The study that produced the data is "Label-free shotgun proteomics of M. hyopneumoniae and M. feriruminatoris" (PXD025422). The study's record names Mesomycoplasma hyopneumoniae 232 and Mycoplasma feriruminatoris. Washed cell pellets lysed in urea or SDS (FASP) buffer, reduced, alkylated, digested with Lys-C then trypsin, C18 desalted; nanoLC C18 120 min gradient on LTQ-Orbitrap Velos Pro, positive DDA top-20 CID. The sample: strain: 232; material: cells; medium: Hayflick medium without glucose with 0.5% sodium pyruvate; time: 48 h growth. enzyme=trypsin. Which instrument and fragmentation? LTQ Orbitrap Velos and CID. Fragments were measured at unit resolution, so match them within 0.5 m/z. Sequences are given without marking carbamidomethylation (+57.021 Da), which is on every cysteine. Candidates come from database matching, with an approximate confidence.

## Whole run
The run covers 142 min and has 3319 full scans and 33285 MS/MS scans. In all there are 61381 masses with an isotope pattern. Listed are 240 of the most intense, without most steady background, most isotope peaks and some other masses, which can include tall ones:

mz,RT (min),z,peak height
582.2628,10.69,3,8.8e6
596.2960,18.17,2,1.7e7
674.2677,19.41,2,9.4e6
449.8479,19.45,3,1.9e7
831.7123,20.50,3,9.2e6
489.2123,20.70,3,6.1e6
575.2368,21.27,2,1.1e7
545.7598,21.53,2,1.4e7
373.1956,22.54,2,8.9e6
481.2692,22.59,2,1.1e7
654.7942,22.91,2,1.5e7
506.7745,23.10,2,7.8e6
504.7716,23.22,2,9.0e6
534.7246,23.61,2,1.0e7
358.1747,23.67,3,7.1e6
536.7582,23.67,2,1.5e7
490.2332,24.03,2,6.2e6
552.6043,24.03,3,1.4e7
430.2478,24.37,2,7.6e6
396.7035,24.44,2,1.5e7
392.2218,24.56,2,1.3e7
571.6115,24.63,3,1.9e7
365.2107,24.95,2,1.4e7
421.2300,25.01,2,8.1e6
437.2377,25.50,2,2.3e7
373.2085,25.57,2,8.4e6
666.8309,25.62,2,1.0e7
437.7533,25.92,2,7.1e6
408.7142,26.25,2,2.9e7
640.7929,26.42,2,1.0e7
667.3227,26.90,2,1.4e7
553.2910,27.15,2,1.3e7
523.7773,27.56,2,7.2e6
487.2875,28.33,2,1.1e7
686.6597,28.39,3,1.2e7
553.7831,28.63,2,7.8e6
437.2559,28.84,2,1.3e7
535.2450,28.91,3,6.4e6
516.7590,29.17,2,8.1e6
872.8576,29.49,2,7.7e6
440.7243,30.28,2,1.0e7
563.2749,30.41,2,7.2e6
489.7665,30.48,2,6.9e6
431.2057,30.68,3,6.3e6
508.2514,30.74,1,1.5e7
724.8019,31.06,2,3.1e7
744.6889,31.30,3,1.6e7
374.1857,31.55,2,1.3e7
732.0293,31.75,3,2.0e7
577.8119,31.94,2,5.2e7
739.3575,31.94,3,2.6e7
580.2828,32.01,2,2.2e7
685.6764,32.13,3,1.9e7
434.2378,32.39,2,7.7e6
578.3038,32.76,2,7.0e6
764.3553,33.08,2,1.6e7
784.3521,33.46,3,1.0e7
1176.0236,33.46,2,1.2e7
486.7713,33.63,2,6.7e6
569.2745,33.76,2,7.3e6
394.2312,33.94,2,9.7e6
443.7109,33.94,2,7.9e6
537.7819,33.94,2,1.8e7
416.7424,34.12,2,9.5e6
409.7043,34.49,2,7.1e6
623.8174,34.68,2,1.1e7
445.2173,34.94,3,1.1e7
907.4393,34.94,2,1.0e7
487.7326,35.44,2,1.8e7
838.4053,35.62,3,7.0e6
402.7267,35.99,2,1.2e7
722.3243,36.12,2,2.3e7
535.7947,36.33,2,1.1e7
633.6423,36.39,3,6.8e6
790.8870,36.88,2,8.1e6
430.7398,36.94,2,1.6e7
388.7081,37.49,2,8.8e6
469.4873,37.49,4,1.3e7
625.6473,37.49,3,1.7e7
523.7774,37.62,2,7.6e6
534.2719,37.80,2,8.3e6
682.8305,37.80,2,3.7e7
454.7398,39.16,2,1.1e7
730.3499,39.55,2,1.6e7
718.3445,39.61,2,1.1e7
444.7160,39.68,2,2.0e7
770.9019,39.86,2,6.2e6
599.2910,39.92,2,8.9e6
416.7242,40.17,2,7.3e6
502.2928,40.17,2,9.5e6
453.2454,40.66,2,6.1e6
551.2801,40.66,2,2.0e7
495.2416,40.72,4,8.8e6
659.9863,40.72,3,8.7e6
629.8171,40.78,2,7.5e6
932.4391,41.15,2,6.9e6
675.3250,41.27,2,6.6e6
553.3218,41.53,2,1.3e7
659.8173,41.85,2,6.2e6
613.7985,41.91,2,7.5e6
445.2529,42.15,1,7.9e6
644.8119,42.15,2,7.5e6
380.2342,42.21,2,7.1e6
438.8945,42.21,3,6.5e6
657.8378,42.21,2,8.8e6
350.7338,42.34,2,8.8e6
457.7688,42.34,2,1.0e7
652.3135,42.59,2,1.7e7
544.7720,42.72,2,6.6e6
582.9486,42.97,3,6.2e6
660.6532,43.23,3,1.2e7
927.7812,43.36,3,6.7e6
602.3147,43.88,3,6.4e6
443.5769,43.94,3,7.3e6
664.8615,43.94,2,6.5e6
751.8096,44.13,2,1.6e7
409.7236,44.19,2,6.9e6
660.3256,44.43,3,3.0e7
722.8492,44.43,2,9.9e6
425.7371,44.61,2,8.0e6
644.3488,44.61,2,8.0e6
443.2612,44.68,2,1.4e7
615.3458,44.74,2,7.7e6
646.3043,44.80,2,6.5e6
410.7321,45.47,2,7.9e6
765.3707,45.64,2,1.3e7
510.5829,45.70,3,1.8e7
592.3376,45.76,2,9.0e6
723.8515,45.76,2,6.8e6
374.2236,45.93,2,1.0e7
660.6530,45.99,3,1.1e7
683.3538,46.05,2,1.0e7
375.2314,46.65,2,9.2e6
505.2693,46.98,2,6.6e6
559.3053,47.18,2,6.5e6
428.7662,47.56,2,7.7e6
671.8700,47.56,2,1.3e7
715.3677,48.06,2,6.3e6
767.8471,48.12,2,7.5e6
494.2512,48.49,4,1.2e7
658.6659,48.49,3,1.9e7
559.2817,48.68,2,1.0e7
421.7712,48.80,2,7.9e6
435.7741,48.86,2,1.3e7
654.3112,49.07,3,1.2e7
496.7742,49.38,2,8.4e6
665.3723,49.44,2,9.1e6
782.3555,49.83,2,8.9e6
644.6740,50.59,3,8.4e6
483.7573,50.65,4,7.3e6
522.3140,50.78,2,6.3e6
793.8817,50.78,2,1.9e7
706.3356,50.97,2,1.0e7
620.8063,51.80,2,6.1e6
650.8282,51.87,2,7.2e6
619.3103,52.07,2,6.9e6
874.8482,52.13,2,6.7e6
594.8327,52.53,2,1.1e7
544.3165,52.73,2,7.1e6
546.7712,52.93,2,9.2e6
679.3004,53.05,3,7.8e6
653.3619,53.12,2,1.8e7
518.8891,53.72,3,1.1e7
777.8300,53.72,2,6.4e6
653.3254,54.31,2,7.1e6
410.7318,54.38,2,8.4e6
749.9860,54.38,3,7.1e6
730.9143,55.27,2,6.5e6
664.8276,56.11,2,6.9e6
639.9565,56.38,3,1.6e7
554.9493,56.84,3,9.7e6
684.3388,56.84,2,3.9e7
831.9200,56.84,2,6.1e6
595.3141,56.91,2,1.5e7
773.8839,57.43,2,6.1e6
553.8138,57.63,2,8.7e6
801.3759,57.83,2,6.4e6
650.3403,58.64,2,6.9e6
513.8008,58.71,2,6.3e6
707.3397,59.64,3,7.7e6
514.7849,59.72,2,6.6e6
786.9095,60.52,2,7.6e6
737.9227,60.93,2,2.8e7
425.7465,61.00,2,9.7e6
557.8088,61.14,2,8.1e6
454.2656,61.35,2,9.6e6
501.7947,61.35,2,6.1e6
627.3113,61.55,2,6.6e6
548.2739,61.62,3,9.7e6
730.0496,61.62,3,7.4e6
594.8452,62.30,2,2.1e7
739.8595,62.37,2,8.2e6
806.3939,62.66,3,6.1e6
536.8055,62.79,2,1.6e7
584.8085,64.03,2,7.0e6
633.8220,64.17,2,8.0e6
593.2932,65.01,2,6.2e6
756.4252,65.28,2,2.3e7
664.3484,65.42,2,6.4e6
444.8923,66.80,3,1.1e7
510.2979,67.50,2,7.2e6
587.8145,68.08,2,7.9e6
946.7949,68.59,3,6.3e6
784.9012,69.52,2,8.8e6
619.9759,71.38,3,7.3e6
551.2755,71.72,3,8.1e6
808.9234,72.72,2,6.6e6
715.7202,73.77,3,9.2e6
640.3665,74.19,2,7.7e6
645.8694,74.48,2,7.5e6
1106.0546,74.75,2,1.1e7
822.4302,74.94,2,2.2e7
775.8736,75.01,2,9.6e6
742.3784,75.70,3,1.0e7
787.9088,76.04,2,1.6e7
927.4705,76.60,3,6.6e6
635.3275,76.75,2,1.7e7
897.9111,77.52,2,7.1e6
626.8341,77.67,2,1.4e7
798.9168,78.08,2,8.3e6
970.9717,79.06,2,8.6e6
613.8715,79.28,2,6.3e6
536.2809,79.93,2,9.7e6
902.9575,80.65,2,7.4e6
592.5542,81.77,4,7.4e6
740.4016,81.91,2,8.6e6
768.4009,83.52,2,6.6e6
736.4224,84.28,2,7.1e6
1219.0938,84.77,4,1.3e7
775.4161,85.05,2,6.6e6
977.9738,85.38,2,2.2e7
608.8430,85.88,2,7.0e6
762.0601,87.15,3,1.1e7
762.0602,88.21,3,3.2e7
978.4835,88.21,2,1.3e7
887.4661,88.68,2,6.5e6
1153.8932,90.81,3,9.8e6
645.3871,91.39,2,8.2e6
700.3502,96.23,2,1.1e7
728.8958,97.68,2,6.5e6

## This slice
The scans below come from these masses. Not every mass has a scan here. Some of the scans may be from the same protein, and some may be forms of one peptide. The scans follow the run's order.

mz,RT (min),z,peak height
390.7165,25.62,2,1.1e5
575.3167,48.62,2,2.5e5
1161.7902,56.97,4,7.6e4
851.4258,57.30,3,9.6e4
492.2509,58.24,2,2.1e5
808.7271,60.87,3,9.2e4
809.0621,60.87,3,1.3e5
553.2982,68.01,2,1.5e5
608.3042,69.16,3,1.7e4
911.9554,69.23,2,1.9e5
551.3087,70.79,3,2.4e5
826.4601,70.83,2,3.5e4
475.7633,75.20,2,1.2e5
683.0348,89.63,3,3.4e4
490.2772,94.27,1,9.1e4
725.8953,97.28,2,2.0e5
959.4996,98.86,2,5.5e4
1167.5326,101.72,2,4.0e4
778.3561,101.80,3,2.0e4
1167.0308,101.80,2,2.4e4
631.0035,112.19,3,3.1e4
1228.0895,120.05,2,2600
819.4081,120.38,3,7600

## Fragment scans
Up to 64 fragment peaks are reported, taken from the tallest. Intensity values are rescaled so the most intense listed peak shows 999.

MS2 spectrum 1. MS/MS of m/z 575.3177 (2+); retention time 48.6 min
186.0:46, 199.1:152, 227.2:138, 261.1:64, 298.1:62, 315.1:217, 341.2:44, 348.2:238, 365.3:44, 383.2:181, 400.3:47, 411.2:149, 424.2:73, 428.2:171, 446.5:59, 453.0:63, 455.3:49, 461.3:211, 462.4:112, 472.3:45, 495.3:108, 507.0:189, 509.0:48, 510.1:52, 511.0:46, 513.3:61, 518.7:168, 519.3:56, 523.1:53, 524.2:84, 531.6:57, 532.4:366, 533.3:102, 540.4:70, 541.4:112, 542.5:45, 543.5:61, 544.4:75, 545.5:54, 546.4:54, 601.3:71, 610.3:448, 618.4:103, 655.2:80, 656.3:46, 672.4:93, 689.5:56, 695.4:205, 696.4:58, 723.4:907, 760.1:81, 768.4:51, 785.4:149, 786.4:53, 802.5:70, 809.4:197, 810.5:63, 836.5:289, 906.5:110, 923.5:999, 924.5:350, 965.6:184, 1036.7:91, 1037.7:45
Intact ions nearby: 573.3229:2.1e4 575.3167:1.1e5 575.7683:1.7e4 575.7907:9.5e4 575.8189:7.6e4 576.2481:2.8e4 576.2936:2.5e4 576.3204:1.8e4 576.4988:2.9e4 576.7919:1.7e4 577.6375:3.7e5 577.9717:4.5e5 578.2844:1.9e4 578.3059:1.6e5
Peptide candidates:
#1 ILNNYALSNK | 99%
Peak annotations: 261.1 is y2 +NK, 348.2 is y3 +S, 461.3 is y4 +L, 532.4 is y5 +A, 695.4 is y6 +Y, 809.4 is y7 +N, 923.5 is y8 +N, 1036.7 is y9 +L, 227.2 is b2 +IL, 341.2 is b3 +N, 455.3 is b4 +N, 618.4 is b5 +Y, 689.5 is b6 +A, 802.5 is b7 +L, 906.5 is y8-NH3, 601.3 is b5-NH3, 672.4 is b6-NH3, 785.4 is b7-NH3, 199.1 is a2, 533.3 is y5 isotope, 696.4 is y6 isotope, 786.4 is b7-NH3 isotope, 810.5 is y7 isotope, 924.5 is y8 isotope, 1037.7 is y9 isotope

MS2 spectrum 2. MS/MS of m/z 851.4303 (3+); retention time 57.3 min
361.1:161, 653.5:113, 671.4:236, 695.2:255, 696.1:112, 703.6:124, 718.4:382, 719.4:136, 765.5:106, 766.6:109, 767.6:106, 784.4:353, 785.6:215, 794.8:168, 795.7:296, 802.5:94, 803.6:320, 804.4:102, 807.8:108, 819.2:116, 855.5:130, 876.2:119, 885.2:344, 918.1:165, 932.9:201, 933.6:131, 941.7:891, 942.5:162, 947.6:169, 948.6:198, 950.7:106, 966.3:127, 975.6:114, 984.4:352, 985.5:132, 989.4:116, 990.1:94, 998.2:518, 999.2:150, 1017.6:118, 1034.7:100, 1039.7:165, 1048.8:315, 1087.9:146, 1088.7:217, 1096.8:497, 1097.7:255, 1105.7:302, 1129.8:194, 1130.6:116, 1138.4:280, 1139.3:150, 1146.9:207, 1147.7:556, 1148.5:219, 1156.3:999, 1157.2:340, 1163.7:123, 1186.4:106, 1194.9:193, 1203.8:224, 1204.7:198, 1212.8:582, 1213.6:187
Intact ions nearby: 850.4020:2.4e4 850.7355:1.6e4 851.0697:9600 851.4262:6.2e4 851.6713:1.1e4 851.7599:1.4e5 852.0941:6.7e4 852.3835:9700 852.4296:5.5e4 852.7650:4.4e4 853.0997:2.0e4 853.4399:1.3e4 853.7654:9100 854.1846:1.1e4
Peptide candidates:
#1 KLTNTIIYSENQYEHNQDTIK | 99%
Peak annotations: 361.1 is y3 +TIK, 718.4 is y6 +NQD, 855.5 is y7 +H, 984.4 is y8 +E, 803.6 is y13++, 885.2 is y14++ +Y, 941.7 is y15++ +I, 998.2 is y16++ +I, 1048.8 is y17++ +T, 1105.7 is y18++ +N, 1156.3 is y19++ +T, 1212.8 is y20++ +L, 671.4 is b6, 784.4 is b7 +I, 947.6 is b8 +Y, 1034.7 is b9 +S, 1163.7 is b10 +E, 703.6 is b12++ +NQ, 918.1 is b15++ +YEH, 1096.8 is b18++ +NQD, 1203.8 is b20++ or y20-H2O++, 719.4 is y6 isotope, 785.6 is b7 isotope, 985.5 is y8 isotope

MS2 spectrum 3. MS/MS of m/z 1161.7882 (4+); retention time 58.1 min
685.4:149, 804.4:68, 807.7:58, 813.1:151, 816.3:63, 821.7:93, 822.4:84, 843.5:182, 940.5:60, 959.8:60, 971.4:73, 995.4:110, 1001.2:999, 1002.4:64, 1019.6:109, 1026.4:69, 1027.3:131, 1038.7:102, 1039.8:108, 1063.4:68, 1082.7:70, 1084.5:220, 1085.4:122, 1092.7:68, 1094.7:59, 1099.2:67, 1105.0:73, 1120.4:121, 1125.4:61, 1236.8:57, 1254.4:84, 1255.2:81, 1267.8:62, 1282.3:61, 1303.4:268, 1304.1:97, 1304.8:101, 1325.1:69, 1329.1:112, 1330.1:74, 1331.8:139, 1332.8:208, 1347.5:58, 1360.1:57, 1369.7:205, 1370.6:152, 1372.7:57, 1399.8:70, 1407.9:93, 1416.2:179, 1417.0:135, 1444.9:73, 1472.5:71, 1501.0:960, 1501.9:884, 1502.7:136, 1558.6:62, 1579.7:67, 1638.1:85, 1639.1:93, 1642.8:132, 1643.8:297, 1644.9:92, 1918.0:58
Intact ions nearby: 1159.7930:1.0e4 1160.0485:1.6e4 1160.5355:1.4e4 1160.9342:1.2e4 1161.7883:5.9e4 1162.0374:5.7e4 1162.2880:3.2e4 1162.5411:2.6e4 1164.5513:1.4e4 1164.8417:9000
Peptide candidates: no confident match

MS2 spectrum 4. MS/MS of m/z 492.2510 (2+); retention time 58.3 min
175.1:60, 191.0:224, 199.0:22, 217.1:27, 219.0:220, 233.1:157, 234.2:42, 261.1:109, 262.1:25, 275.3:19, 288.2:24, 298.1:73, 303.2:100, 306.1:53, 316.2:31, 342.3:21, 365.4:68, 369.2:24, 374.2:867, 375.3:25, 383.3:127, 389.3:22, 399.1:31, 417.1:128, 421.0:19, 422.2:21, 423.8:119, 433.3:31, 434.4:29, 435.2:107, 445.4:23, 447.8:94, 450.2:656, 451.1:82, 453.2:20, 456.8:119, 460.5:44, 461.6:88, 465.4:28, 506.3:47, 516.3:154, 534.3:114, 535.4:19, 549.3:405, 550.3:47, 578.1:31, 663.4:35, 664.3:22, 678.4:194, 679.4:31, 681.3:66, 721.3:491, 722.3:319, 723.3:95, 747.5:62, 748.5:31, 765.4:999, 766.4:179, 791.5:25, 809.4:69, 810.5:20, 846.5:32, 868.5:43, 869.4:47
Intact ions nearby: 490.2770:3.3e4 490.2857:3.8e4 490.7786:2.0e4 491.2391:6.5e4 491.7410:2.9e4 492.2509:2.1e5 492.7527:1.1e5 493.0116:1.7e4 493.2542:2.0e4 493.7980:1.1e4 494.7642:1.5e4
Peptide candidates:
#1 AFSEVFQR | 99%
Peak annotations: 175.1 is y1 +R, 303.2 is y2 +Q, 450.2 is y3 +F, 549.3 is y4 +V, 678.4 is y5 +E, 765.4 is y6 +S, 383.3 is y6++, 456.8 is y7++ +F, 219.0 is b2 +AF, 306.1 is b3 +S, 435.2 is b4 +E, 534.3 is b5 +V, 681.3 is b6 +F, 809.4 is b7 +Q, 433.3 is y3-NH3, 747.5 is y6-H2O, 374.2 is y6-H2O++, 447.8 is y7-H2O++, 288.2 is b3-H2O, 417.1 is b4-H2O, 516.3 is b5-H2O, 663.4 is b6-H2O, 191.0 is a2, 506.3 is a5, 451.1 is y3 isotope, 535.4 is b5 isotope, 550.3 is y4 isotope, 679.4 is y5 isotope, 766.4 is y6 isotope, 810.5 is b7 isotope

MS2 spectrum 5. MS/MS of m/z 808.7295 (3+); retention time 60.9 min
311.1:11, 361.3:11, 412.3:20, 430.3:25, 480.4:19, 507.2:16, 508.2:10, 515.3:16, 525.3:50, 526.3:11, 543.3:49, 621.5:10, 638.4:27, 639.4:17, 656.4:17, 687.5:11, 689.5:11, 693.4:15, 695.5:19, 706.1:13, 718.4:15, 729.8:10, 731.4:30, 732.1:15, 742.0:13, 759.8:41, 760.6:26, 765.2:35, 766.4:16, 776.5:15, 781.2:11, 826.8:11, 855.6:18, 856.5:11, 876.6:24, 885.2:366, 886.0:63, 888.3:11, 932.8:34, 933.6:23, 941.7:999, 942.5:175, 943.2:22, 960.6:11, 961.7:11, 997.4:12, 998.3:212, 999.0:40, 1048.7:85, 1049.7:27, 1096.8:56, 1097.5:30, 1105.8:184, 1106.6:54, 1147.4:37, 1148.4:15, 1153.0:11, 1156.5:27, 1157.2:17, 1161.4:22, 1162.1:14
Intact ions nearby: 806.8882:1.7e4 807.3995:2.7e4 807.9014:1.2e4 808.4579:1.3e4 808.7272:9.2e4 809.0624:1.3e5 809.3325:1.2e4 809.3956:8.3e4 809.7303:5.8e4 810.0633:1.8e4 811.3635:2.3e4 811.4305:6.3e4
Relative to scan 2, this peptide measures about 128.10 Da lighter. Recurring here: scan 2's y14++, y15++, y16++, y17++ and y18++. Shifted by that mass: scan 2's b6 to 543.3 (b5 here).
Peptide candidates:
#1 LTNTIIYSENQYEHNQDTIK | 99%
Peak annotations: 759.8 is y12++, 885.2 is y14++ +YS, 941.7 is y15++ +I, 998.3 is y16++ +I, 1048.7 is y17++ +T, 1105.8 is y18++ +N, 430.3 is b4, 543.3 is b5 +I, 412.3 is b4-H2O, 525.3 is b5-H2O, 526.3 is b5-H2O isotope

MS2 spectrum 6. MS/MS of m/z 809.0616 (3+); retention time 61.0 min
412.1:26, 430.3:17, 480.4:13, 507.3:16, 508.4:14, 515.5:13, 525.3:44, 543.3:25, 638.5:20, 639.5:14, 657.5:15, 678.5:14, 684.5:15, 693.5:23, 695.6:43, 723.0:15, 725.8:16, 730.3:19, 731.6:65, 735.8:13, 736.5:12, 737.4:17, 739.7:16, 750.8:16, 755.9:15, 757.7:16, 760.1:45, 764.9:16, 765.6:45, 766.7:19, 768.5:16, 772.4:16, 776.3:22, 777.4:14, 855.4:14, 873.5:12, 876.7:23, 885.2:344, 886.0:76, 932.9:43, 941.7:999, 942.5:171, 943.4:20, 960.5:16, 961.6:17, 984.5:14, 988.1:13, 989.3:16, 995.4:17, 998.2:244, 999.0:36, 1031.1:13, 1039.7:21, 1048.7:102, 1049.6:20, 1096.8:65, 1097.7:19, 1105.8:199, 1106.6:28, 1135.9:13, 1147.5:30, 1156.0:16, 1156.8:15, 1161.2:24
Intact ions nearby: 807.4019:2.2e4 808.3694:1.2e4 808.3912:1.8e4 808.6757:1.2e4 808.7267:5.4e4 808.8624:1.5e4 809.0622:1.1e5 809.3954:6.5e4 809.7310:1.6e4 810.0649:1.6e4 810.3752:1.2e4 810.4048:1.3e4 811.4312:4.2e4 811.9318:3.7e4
Peptide candidates:
#1 LTNTIIYSENQYEHNQDTIK isolated at M+1 | 98%
Peak annotations: 1147.5 is y9, 695.6 is y11++ +NQ, 760.1 is y12++ +E, 885.2 is y14++ +YS, 941.7 is y15++ +I, 998.2 is y16++ +I, 1048.7 is y17++ +T, 1105.8 is y18++ +N, 543.3 is b5, 412.1 is b4-H2O, 525.3 is b5-H2O

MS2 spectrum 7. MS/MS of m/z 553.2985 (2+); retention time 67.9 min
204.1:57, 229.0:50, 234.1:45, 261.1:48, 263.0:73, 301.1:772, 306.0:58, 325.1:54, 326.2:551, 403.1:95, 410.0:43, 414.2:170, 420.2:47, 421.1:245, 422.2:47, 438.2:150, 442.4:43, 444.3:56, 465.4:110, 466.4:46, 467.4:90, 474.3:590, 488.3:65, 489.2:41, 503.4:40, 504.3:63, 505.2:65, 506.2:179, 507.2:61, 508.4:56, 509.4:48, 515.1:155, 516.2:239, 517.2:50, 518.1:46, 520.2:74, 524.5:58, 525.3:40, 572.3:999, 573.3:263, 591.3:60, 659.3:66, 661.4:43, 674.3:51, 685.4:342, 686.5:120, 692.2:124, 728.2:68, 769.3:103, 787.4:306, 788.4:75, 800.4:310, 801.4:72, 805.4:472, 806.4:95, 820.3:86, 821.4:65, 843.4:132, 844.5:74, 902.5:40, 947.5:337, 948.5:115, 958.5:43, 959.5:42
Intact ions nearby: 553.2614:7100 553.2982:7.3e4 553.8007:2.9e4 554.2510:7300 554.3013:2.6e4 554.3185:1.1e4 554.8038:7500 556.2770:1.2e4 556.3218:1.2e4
Peptide candidates:
#1 SAFDIGTLPGK | 99%
Peak annotations: 204.1 is y2 +GK, 301.1 is y3 +P, 414.2 is y4 +L, 572.3 is y6 +GT, 685.4 is y7 +I, 800.4 is y8 +D, 947.5 is y9 +F, 474.3 is y9++, 306.0 is b3 +SAF, 421.1 is b4 +D, 591.3 is b6 +IG, 692.2 is b7 +T, 805.4 is b8 +L, 902.5 is b9 +P, 465.4 is y9-H2O++, 403.1 is b4-H2O, 516.2 is b5-H2O, 674.3 is b7-H2O, 787.4 is b8-H2O, 506.2 is a5, 422.2 is b4 isotope, 517.2 is b5-H2O isotope, 573.3 is y6 isotope, 686.5 is y7 isotope, 788.4 is b8-H2O isotope, 801.4 is y8 isotope, 806.4 is b8 isotope, 948.5 is y9 isotope

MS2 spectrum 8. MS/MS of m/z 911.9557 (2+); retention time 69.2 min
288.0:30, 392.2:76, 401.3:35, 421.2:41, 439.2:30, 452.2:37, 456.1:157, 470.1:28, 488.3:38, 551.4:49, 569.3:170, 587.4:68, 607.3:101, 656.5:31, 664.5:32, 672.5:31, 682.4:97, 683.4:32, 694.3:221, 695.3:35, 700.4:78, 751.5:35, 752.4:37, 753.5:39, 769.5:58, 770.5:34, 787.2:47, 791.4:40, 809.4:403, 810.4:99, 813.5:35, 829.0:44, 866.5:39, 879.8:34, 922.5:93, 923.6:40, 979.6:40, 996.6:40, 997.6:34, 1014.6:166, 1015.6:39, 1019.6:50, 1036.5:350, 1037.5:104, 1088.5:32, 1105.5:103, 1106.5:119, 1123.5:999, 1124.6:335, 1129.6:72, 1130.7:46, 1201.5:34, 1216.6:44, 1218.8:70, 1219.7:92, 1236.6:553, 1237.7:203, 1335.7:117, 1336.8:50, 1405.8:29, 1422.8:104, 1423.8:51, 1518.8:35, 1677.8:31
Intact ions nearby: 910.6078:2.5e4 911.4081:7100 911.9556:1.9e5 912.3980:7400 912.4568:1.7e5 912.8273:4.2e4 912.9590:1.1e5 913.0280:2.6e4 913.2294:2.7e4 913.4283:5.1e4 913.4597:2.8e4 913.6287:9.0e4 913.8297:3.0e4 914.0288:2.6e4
Peptide candidates:
#1 TADLSVISNLDSSQSGTK | 99%
Peak annotations: 392.2 is y4, 607.3 is y6 +SQ, 694.3 is y7 +S, 809.4 is y8 +D, 922.5 is y9 +L, 1036.5 is y10 +N, 1123.5 is y11 +S, 1236.6 is y12 +I, 1335.7 is y13 +V, 1422.8 is y14 +S, 288.0 is b3 +TAD, 401.3 is b4 +L, 488.3 is b5 +S, 587.4 is b6 +V, 700.4 is b7 +I, 1014.6 is b10 +SNL, 1129.6 is b11 +D, 1216.6 is b12 +S, 791.4 is y8-H2O, 1019.6 is y10-NH3, 1105.5 is y11-H2O, 1106.5 is y11-NH3, 1219.7 is y12-NH3, 470.1 is b5-H2O, 569.3 is b6-H2O, 682.4 is b7-H2O, 769.5 is b8-H2O, 996.6 is b10-H2O, 672.5 is a7, 695.3 is y7 isotope, 770.5 is b8-H2O isotope, 810.4 is y8 isotope, 923.6 is y9 isotope, 1015.6 is b10 isotope, 1037.5 is y10 isotope, 1124.6 is y11 isotope, 1130.7 is b11 isotope, 1237.7 is y12 isotope, 1336.8 is y13 isotope, 1423.8 is y14 isotope

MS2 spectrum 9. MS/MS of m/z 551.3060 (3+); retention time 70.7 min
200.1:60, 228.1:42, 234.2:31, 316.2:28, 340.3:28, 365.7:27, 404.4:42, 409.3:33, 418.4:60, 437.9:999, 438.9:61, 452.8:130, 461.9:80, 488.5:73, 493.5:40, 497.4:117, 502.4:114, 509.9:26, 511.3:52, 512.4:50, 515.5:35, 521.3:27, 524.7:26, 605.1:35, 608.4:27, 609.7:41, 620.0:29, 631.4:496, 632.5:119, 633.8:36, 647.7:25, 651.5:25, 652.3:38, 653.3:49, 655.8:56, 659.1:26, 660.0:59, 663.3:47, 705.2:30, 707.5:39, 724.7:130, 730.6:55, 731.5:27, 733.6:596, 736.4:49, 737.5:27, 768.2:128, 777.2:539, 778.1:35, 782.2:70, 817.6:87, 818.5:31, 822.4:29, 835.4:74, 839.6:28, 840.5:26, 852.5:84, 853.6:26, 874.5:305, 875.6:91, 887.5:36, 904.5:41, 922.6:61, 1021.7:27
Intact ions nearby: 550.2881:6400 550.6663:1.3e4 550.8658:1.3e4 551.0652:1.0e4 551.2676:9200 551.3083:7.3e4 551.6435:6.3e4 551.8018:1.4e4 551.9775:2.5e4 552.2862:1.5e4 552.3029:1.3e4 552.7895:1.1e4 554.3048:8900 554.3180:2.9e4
Peptide candidates:
#1 VSGGLHGVGASVVNALSK | 90%
Peak annotations: 234.2 is y2 +SK, 631.4 is y6, 730.6 is y7 +V, 817.6 is y8 +S, 620.0 is y13++, 705.2 is y15++ +GL, 733.6 is y16++ +G, 777.2 is y17++ +S, 608.4 is b7, 707.5 is b8 +V, 835.4 is b10 +GA, 922.6 is b11 +S, 461.9 is b11++, 1021.7 is b12 +V, 724.7 is y16-H2O++, 768.2 is y17-H2O++, 904.5 is b11-H2O, 452.8 is b11-H2O++, 502.4 is b12-H2O++, 632.5 is y6 isotope, 731.5 is y7 isotope, 818.5 is y8 isotope

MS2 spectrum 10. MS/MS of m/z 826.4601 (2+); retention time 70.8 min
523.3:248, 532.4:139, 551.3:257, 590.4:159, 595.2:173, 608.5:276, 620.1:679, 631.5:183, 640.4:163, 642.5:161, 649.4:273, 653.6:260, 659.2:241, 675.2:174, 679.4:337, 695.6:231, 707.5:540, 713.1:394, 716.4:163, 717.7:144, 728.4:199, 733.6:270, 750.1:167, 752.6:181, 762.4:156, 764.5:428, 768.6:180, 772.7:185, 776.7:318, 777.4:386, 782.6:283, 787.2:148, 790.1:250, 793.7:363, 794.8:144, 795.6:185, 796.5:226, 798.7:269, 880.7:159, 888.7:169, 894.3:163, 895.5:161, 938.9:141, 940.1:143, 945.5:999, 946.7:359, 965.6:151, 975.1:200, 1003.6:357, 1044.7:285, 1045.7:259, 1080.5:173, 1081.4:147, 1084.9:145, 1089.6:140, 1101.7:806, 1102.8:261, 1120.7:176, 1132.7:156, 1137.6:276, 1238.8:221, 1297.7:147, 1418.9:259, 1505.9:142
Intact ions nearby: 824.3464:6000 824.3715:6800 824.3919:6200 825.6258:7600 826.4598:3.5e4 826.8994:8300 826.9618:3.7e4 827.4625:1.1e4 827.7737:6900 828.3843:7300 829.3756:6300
The same neutral mass as scan 9, at another charge and at about the same time. The peaks in common include that scan's b7, b8, y6, y13++ and y16++.
Peptide candidates:
#1 VSGGLHGVGASVVNALSK | 99%
Peak annotations: 532.4 is y5, 631.5 is y6 +V, 888.7 is y9 +ASV, 945.5 is y10 +G, 1044.7 is y11 +V, 1101.7 is y12 +G, 1238.8 is y13 +H, 620.1 is y13++, 733.6 is y16++ +GGL, 608.5 is b7, 707.5 is b8 +V, 764.5 is b9 +G, 1120.7 is b13, 653.6 is b15++ +NA, 1418.9 is b16 +L, 1505.9 is b17 +S, 590.4 is b7-H2O, 1003.6 is b12-H2O, 523.3 is a6 or y11++, 946.7 is y10 isotope, 1102.8 is y12 isotope

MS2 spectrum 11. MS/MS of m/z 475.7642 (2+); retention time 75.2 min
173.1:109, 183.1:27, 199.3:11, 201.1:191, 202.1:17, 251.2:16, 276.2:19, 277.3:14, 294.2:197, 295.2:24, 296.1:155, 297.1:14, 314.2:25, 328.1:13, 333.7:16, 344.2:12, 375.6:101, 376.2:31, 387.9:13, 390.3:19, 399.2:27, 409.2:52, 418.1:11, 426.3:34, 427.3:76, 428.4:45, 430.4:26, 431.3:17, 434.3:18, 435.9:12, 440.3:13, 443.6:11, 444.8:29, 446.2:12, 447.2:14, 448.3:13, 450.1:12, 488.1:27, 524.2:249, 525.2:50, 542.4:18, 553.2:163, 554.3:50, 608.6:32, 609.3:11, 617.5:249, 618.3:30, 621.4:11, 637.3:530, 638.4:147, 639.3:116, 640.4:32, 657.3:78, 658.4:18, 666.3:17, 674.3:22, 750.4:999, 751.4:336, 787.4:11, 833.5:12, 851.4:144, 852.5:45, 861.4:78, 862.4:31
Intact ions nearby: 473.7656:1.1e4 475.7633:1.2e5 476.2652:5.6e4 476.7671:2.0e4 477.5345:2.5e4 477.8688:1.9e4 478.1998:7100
Peptide candidates:
#1 VTILDDFK | 99%
Peak annotations: 294.2 is y2 +FK, 409.2 is y3 +D, 524.2 is y4 +D, 637.3 is y5 +L, 750.4 is y6 +I, 375.6 is y6++, 851.4 is y7 +T, 426.3 is y7++, 201.1 is b2 +VT, 314.2 is b3 +I, 427.3 is b4 +L, 657.3 is b6 +DD, 183.1 is b2-H2O, 296.1 is b3-H2O, 173.1 is a2, 399.2 is a4, 525.2 is y4 isotope, 638.4 is y5 isotope, 658.4 is b6 isotope, 751.4 is y6 isotope, 852.5 is y7 isotope

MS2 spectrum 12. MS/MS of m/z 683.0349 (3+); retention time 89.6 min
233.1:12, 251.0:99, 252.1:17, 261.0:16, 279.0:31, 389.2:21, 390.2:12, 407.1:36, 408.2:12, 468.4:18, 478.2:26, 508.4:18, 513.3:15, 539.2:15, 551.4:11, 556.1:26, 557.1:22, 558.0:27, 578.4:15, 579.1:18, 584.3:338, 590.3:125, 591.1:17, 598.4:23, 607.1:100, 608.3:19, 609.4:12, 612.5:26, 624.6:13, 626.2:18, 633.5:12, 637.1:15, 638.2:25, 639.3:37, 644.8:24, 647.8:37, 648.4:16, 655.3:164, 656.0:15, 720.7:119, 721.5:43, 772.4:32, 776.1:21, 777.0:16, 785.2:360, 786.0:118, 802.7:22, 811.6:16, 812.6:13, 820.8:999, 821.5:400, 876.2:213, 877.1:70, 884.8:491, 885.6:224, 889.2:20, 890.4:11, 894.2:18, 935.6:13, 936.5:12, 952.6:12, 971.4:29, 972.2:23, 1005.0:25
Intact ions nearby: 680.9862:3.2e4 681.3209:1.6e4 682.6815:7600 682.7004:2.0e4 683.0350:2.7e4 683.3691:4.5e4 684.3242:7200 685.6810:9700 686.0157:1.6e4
Peptide candidates:
#1 DYQAENIVVLEGLEAVRK isolated at M+1 | 90%
Peak annotations: 772.4 is y7, 720.7 is y13++, 785.2 is y14++ +E, 820.8 is y15++ +A, 884.8 is y16++ +Q, 279.0 is b2 +DY, 407.1 is b3 +Q, 478.2 is b4 +A, 607.1 is b5 +E, 655.3 is y12-NH3++, 389.2 is b3-H2O, 251.0 is a2, 584.3 is y5-H2O or y16-H2O+++, 590.3 is y16+++ or b5-NH3, 408.2 is b3 isotope, 608.3 is b5 isotope

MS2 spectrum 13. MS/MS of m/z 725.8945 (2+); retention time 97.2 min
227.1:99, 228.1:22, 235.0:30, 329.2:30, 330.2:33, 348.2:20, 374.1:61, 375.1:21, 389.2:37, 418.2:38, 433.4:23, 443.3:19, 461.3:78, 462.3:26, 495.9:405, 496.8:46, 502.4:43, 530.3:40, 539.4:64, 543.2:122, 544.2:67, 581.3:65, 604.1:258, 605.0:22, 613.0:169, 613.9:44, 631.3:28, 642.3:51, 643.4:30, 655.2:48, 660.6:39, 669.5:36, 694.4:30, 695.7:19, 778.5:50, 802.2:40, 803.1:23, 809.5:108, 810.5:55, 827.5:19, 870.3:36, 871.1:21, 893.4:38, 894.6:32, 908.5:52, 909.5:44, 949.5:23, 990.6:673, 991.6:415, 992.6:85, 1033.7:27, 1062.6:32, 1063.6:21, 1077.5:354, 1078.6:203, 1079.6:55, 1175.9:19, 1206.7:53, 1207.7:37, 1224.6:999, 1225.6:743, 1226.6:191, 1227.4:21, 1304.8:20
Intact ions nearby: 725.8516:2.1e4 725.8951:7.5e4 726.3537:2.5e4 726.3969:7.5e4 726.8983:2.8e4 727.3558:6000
Peptide candidates:
#1 IIFSPDFEILEK | 99%
Peak annotations: 389.2 is y3 +LEK, 502.4 is y4 +I, 631.3 is y5 +E, 778.5 is y6 +F, 893.4 is y7 +D, 990.6 is y8 +P, 495.9 is y8++, 1077.5 is y9 +S, 539.4 is y9++, 1224.6 is y10 +F, 613.0 is y10++, 669.5 is y11++ +I, 227.1 is b2 +II, 461.3 is b4 +FS, 949.5 is b8, 1062.6 is b9 +I, 1304.8 is b11 +LE, 1206.7 is y10-H2O, 604.1 is y10-H2O++, 443.3 is b4-H2O, 433.4 is a4, 530.3 is a5, 462.3 is b4 isotope, 991.6 is y8 isotope, 1063.6 is b9 isotope, 1078.6 is y9 isotope, 1207.7 is y10-H2O isotope, 1225.6 is y10 isotope

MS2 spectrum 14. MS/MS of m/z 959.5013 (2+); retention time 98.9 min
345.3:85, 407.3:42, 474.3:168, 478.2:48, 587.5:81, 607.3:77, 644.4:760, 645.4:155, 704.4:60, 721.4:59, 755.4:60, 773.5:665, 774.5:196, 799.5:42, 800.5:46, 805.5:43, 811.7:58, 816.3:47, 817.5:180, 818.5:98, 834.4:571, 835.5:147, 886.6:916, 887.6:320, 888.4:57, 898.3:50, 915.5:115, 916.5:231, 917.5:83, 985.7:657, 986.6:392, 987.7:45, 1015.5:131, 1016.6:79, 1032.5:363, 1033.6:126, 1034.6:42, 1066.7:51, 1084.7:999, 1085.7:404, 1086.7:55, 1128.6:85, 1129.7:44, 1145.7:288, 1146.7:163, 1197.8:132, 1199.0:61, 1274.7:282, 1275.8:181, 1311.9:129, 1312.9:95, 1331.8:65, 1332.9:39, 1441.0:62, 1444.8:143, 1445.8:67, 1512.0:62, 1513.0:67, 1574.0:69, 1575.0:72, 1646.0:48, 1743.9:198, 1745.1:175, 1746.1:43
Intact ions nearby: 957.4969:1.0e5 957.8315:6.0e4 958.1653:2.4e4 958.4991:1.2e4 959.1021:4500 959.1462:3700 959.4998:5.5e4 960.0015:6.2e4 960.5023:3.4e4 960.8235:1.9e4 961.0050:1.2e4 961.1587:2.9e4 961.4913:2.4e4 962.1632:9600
Peptide candidates:
#1 DYQAENIVVLEGLEAVR | 99%
Peak annotations: 345.3 is y3 +AVR, 474.3 is y4 +E, 587.5 is y5 +L, 644.4 is y6 +G, 773.5 is y7 +E, 886.6 is y8 +L, 985.7 is y9 +V, 1084.7 is y10 +V, 1197.8 is y11 +I, 1311.9 is y12 +N, 1441.0 is y13 +E, 1512.0 is y14 +A, 407.3 is b3 +DYQ, 478.2 is b4 +A, 607.3 is b5 +E, 721.4 is b6 +N, 834.4 is b7 +I, 1032.5 is b9 +VV, 1145.7 is b10 +L, 1274.7 is b11 +E, 1331.8 is b12 +G, 1444.8 is b13 +L, 1574.0 is b14 +E, 1743.9 is b16 +AV, 755.4 is y7-H2O, 1066.7 is y10-H2O, 704.4 is b6-NH3, 816.3 is b7-H2O, 817.5 is b7-NH3, 915.5 is b8-H2O, 916.5 is b8-NH3, 1015.5 is b9-NH3, 1128.6 is b10-NH3, 645.4 is y6 isotope, 774.5 is y7 isotope, 818.5 is b7-NH3 isotope, 835.5 is b7 isotope, 887.6 is y8 isotope, 917.5 is b8-NH3 isotope, 986.6 is y9 isotope, 1016.6 is b9-NH3 isotope, 1033.6 is b9 isotope, 1085.7 is y10 isotope, 1129.7 is b10-NH3 isotope, 1146.7 is b10 isotope, 1199.0 is y11 isotope, 1275.8 is b11 isotope, 1312.9 is y12 isotope, 1332.9 is b12 isotope, 1445.8 is b13 isotope, 1513.0 is y14 isotope, 1575.0 is b14 isotope, 1745.1 is b16 isotope

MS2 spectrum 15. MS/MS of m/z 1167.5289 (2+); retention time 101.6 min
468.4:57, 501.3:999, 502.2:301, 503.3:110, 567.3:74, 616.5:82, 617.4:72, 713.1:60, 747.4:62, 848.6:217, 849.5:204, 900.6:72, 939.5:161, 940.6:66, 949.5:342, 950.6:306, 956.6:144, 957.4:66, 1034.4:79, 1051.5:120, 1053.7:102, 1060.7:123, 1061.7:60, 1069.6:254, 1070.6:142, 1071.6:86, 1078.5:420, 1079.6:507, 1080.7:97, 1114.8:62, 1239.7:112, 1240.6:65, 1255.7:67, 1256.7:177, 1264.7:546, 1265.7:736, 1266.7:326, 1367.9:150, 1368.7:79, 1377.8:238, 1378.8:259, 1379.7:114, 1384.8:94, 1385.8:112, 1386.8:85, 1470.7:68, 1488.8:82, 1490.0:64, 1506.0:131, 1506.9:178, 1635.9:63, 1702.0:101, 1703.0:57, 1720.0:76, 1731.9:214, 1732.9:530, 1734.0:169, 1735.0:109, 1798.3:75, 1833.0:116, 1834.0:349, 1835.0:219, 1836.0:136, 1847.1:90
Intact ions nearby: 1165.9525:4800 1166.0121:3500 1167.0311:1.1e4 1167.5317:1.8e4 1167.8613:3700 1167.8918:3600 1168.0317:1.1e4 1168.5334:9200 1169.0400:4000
Peptide candidates:
#1 GLGEMNPEQ(+0.98)LWETTMDPQTR | 65%
#2 GLGEMN(+0.98)PEQLWETTMDPQTR | 25%
The fragments leave the site open.
Peak annotations for the first candidate: 501.3 is y4, 616.5 is y5 +D, 747.4 is y6 +M, 848.6 is y7 +T, 949.5 is y8 +T, 1078.5 is y9 +E, 1264.7 is y10 +W, 1377.8 is y11 +L, 1506.9 is y12 +Q(+0.98), 1635.9 is y13 +E, 1732.9 is y14 +P, 1847.1 is y15 +N, 1256.7 is b11, 1385.8 is b12 +E, 1834.0 is b16, 1060.7 is y9-H2O, 1488.8 is y12-H2O, 939.5 is b9-H2O, 1053.7 is b10-NH3, 1239.7 is b11-NH3, 1367.9 is b12-H2O, 502.2 is y4 isotope, 1240.6 is b11-NH3 isotope, 1386.8 is b12 isotope, 1490.0 is y12-H2O isotope, 1734.0 is y14 isotope, 1835.0 is b16 isotope

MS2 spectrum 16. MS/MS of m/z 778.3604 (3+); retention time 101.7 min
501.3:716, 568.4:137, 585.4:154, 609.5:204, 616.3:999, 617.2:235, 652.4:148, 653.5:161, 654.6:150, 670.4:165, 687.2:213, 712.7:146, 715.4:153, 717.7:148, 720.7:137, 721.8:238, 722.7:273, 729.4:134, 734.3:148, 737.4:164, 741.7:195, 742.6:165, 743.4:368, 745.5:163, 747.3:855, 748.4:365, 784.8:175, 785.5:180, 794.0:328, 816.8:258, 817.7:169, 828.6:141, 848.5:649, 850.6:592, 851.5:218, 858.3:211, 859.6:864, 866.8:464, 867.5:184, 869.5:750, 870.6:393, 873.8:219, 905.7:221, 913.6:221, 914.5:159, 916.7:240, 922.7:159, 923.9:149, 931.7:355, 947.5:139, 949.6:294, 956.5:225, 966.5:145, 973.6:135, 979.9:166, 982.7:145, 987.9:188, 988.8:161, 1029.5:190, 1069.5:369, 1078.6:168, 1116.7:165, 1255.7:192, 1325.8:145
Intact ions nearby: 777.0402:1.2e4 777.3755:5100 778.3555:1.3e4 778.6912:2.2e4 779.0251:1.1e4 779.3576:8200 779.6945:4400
Peptide candidates:
#1 GLGEMNPEQLWETTMDPQTR | 90%
Peak annotations: 501.3 is y4, 616.3 is y5 +D, 747.3 is y6 +M, 848.5 is y7 +T, 949.6 is y8 +T, 1078.6 is y9 +E, 866.8 is y14++, 956.5 is b9, 1069.5 is b10 +L, 1255.7 is b11 +W, 743.4 is b13++ +ET, 794.0 is b14++ +T, 859.6 is b15++ +M, 1029.5 is b18++ +DPQ, 729.4 is y6-H2O, 734.3 is b13-H2O++, 850.6 is b15-H2O++, 617.2 is y5 isotope, 748.4 is y6 isotope

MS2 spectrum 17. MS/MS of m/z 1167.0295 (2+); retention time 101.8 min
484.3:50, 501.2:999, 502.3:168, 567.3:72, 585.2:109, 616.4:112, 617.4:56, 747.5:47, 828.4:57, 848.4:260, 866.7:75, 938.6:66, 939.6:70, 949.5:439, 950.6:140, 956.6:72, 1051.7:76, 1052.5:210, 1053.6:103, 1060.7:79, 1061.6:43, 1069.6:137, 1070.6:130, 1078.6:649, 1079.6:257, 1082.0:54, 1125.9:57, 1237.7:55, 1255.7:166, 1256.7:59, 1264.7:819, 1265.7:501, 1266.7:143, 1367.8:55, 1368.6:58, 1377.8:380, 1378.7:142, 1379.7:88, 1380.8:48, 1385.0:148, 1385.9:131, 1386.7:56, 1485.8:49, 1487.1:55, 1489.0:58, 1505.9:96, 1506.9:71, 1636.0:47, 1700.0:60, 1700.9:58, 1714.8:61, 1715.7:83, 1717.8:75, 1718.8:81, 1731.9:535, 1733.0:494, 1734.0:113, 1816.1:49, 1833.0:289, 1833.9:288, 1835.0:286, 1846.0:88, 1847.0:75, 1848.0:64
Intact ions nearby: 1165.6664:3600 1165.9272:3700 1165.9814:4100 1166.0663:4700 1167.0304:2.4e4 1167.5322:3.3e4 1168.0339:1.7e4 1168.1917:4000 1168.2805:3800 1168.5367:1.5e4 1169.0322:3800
The same neutral mass as scan 16, in a different charge state and at about the same time. Recurring here: that scan's b11, y4, y5, y6, y7, y8, y9 and y14++.
Peptide candidates:
#1 GLGEMNPEQLWETTMDPQTR | 99%
Peak annotations: 501.2 is y4, 616.4 is y5 +D, 747.5 is y6 +M, 848.4 is y7 +T, 949.5 is y8 +T, 1078.6 is y9 +E, 1264.7 is y10 +W, 1377.8 is y11 +L, 1505.9 is y12 +Q, 1731.9 is y14 +PE, 866.7 is y14++, 1846.0 is y15 +N, 1082.0 is y18++ +GEM, 828.4 is b8, 956.6 is b9 +Q, 1069.6 is b10 +L, 1255.7 is b11 +W, 1485.8 is b13 +ET, 1717.8 is b15 +TM, 1833.0 is b16 +D, 484.3 is y4-NH3, 1060.7 is y9-H2O, 585.2 is b6-NH3, 938.6 is b9-H2O, 939.6 is b9-NH3, 1051.7 is b10-H2O, 1052.5 is b10-NH3, 1237.7 is b11-H2O, 1367.8 is b12-NH3, 1700.0 is b15-H2O, 502.3 is y4 isotope, 617.4 is y5 isotope, 950.6 is y8 isotope, 1079.6 is y9 isotope, 1256.7 is b11 isotope, 1265.7 is y10 isotope, 1368.6 is b12-NH3 isotope, 1378.7 is y11 isotope, 1506.9 is y12 isotope, 1718.8 is b15 isotope, 1733.0 is y14 isotope, 1833.9 is b16 isotope, 1847.0 is y15 isotope

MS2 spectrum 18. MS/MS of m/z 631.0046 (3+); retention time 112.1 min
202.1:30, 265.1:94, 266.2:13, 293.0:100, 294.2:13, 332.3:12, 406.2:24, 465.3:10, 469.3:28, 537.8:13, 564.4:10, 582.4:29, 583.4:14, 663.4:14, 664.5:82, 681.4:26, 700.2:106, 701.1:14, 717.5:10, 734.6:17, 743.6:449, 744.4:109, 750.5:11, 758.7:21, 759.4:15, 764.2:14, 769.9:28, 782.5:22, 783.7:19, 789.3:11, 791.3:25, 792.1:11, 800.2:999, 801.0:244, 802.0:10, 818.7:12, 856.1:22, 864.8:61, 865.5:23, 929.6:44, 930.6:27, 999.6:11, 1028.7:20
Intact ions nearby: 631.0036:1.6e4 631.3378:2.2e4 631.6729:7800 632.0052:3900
Peptide candidates:
#1 YEISAAEVVFTVLHAGGK | 99%
Peak annotations: 469.3 is y5, 582.4 is y6 +L, 681.4 is y7 +V, 782.5 is y8 +T, 929.6 is y9 +F, 1028.7 is y10 +V, 664.5 is y13++ +AEV, 700.2 is y14++ +A, 743.6 is y15++ +S, 800.2 is y16++ +I, 293.0 is b2 +YE, 406.2 is b3 +I, 265.1 is a2, 583.4 is y6 isotope, 930.6 is y9 isotope

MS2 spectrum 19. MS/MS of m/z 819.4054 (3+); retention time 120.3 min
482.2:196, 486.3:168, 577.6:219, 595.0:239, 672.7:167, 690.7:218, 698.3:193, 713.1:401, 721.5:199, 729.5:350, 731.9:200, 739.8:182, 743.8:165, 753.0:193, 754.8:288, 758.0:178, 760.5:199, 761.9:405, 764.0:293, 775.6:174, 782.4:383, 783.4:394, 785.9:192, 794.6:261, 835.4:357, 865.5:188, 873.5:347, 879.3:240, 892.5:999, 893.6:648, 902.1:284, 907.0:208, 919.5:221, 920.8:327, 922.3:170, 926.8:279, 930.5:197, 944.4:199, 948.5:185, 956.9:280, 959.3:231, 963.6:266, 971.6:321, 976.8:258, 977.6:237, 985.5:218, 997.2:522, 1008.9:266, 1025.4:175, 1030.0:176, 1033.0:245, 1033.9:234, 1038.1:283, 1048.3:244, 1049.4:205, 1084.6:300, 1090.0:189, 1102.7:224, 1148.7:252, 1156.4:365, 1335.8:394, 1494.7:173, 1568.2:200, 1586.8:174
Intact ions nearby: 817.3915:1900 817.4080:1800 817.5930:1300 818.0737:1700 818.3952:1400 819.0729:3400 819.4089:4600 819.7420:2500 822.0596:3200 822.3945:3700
Peptide candidates:
#1 NEEILSMITAFGTGVGPEFDISK isolated at M+1 | 90%
Peak annotations: 835.4 is y7, 892.5 is y8 +G, 1048.3 is y10 +GV, 713.1 is y14++, 985.5 is y19++, 486.3 is b4, 930.5 is b8, 782.4 is b15++, 997.2 is b19++, 595.0 is y12-H2O++, 1084.6 is b10-H2O, 1102.7 is b10 or b21-H2O++, 893.6 is y8 isotope, 1049.4 is y10 isotope

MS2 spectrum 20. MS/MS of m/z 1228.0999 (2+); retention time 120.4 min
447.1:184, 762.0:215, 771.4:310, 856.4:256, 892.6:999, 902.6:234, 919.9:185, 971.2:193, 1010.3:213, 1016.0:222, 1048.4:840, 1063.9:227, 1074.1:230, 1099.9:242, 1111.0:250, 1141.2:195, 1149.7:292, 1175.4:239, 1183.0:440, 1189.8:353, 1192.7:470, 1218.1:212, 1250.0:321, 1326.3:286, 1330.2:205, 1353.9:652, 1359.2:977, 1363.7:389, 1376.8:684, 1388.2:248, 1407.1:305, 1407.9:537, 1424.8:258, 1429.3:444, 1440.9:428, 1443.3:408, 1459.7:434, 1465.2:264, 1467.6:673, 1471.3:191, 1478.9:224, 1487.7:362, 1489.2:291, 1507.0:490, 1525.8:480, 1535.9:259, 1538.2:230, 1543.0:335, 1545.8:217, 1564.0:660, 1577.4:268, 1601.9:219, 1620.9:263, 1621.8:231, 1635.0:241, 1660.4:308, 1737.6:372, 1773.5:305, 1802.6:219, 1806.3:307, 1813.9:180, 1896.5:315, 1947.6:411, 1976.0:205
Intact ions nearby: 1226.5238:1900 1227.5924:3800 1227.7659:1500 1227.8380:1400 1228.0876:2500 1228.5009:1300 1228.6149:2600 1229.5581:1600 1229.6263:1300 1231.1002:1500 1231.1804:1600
Peptide candidates:
#1 NEEILSMITAFGTGVGPEFDISK | 85%
Peak annotations: 892.6 is y8, 1048.4 is y10 +GV, 1149.7 is y11 +T, 1353.9 is y13 +FG, 1424.8 is y14 +A, 1525.8 is y15 +T, 1250.0 is b11, 1407.9 is b13 +GT, 1564.0 is b15 +GV, 1620.9 is b16 +G, 1545.8 is b15-H2O, 1976.0 is b19-H2O, 902.6 is a8, 1535.9 is a15, 1621.8 is b16 isotope

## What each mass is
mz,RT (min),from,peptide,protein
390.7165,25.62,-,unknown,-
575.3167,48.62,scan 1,ILNNYALSNK,gyrB
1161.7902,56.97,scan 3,unknown,-
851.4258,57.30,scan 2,KLTNTIIYSENQYEHNQDTIK,gyrB
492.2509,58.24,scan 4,AFSEVFQR,gyrB
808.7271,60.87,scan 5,LTNTIIYSENQYEHNQDTIK,gyrB
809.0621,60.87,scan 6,LTNTIIYSENQYEHNQDTIK isolated at M+1,gyrB
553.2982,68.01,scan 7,SAFDIGTLPGK,gyrB
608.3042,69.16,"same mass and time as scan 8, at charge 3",TADLSVISNLDSSQSGTK,gyrB
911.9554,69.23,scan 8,TADLSVISNLDSSQSGTK,gyrB
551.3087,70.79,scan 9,VSGGLHGVGASVVNALSK,gyrB
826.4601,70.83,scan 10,VSGGLHGVGASVVNALSK,gyrB
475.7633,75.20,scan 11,VTILDDFK,gyrB
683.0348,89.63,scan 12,DYQAENIVVLEGLEAVRK isolated at M+1,gyrB
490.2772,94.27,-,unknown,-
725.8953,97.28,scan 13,IIFSPDFEILEK,gyrB
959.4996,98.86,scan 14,DYQAENIVVLEGLEAVR,gyrB
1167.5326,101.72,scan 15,GLGEMNPEQ(+0.98)LWETTMDPQTR (site uncertain),gyrB
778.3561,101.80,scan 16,GLGEMNPEQLWETTMDPQTR,gyrB
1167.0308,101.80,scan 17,GLGEMNPEQLWETTMDPQTR,gyrB
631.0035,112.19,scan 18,YEISAAEVVFTVLHAGGK,gyrB
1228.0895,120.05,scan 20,NEEILSMITAFGTGVGPEFDISK,gyrB
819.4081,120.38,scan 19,NEEILSMITAFGTGVGPEFDISK isolated at M+1,gyrB

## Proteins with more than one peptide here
- Scans 1, 2, 4, 5, 6, 7, 8, 9, 10, 11, 12, 13, 14, 15, 16, 17, 18, 19 and 20: 14 peptides of DNA topoisomerase (ATP-hydrolyzing) (gyrB, Q601D2, Mesomycoplasma hyopneumoniae). These scans cover residues 4-21, 60-67, 85-102, 110-127, 151-180, 236-256, 297-306, 357-364, 401-411, 469-491 and 577-596 of its 639 residues.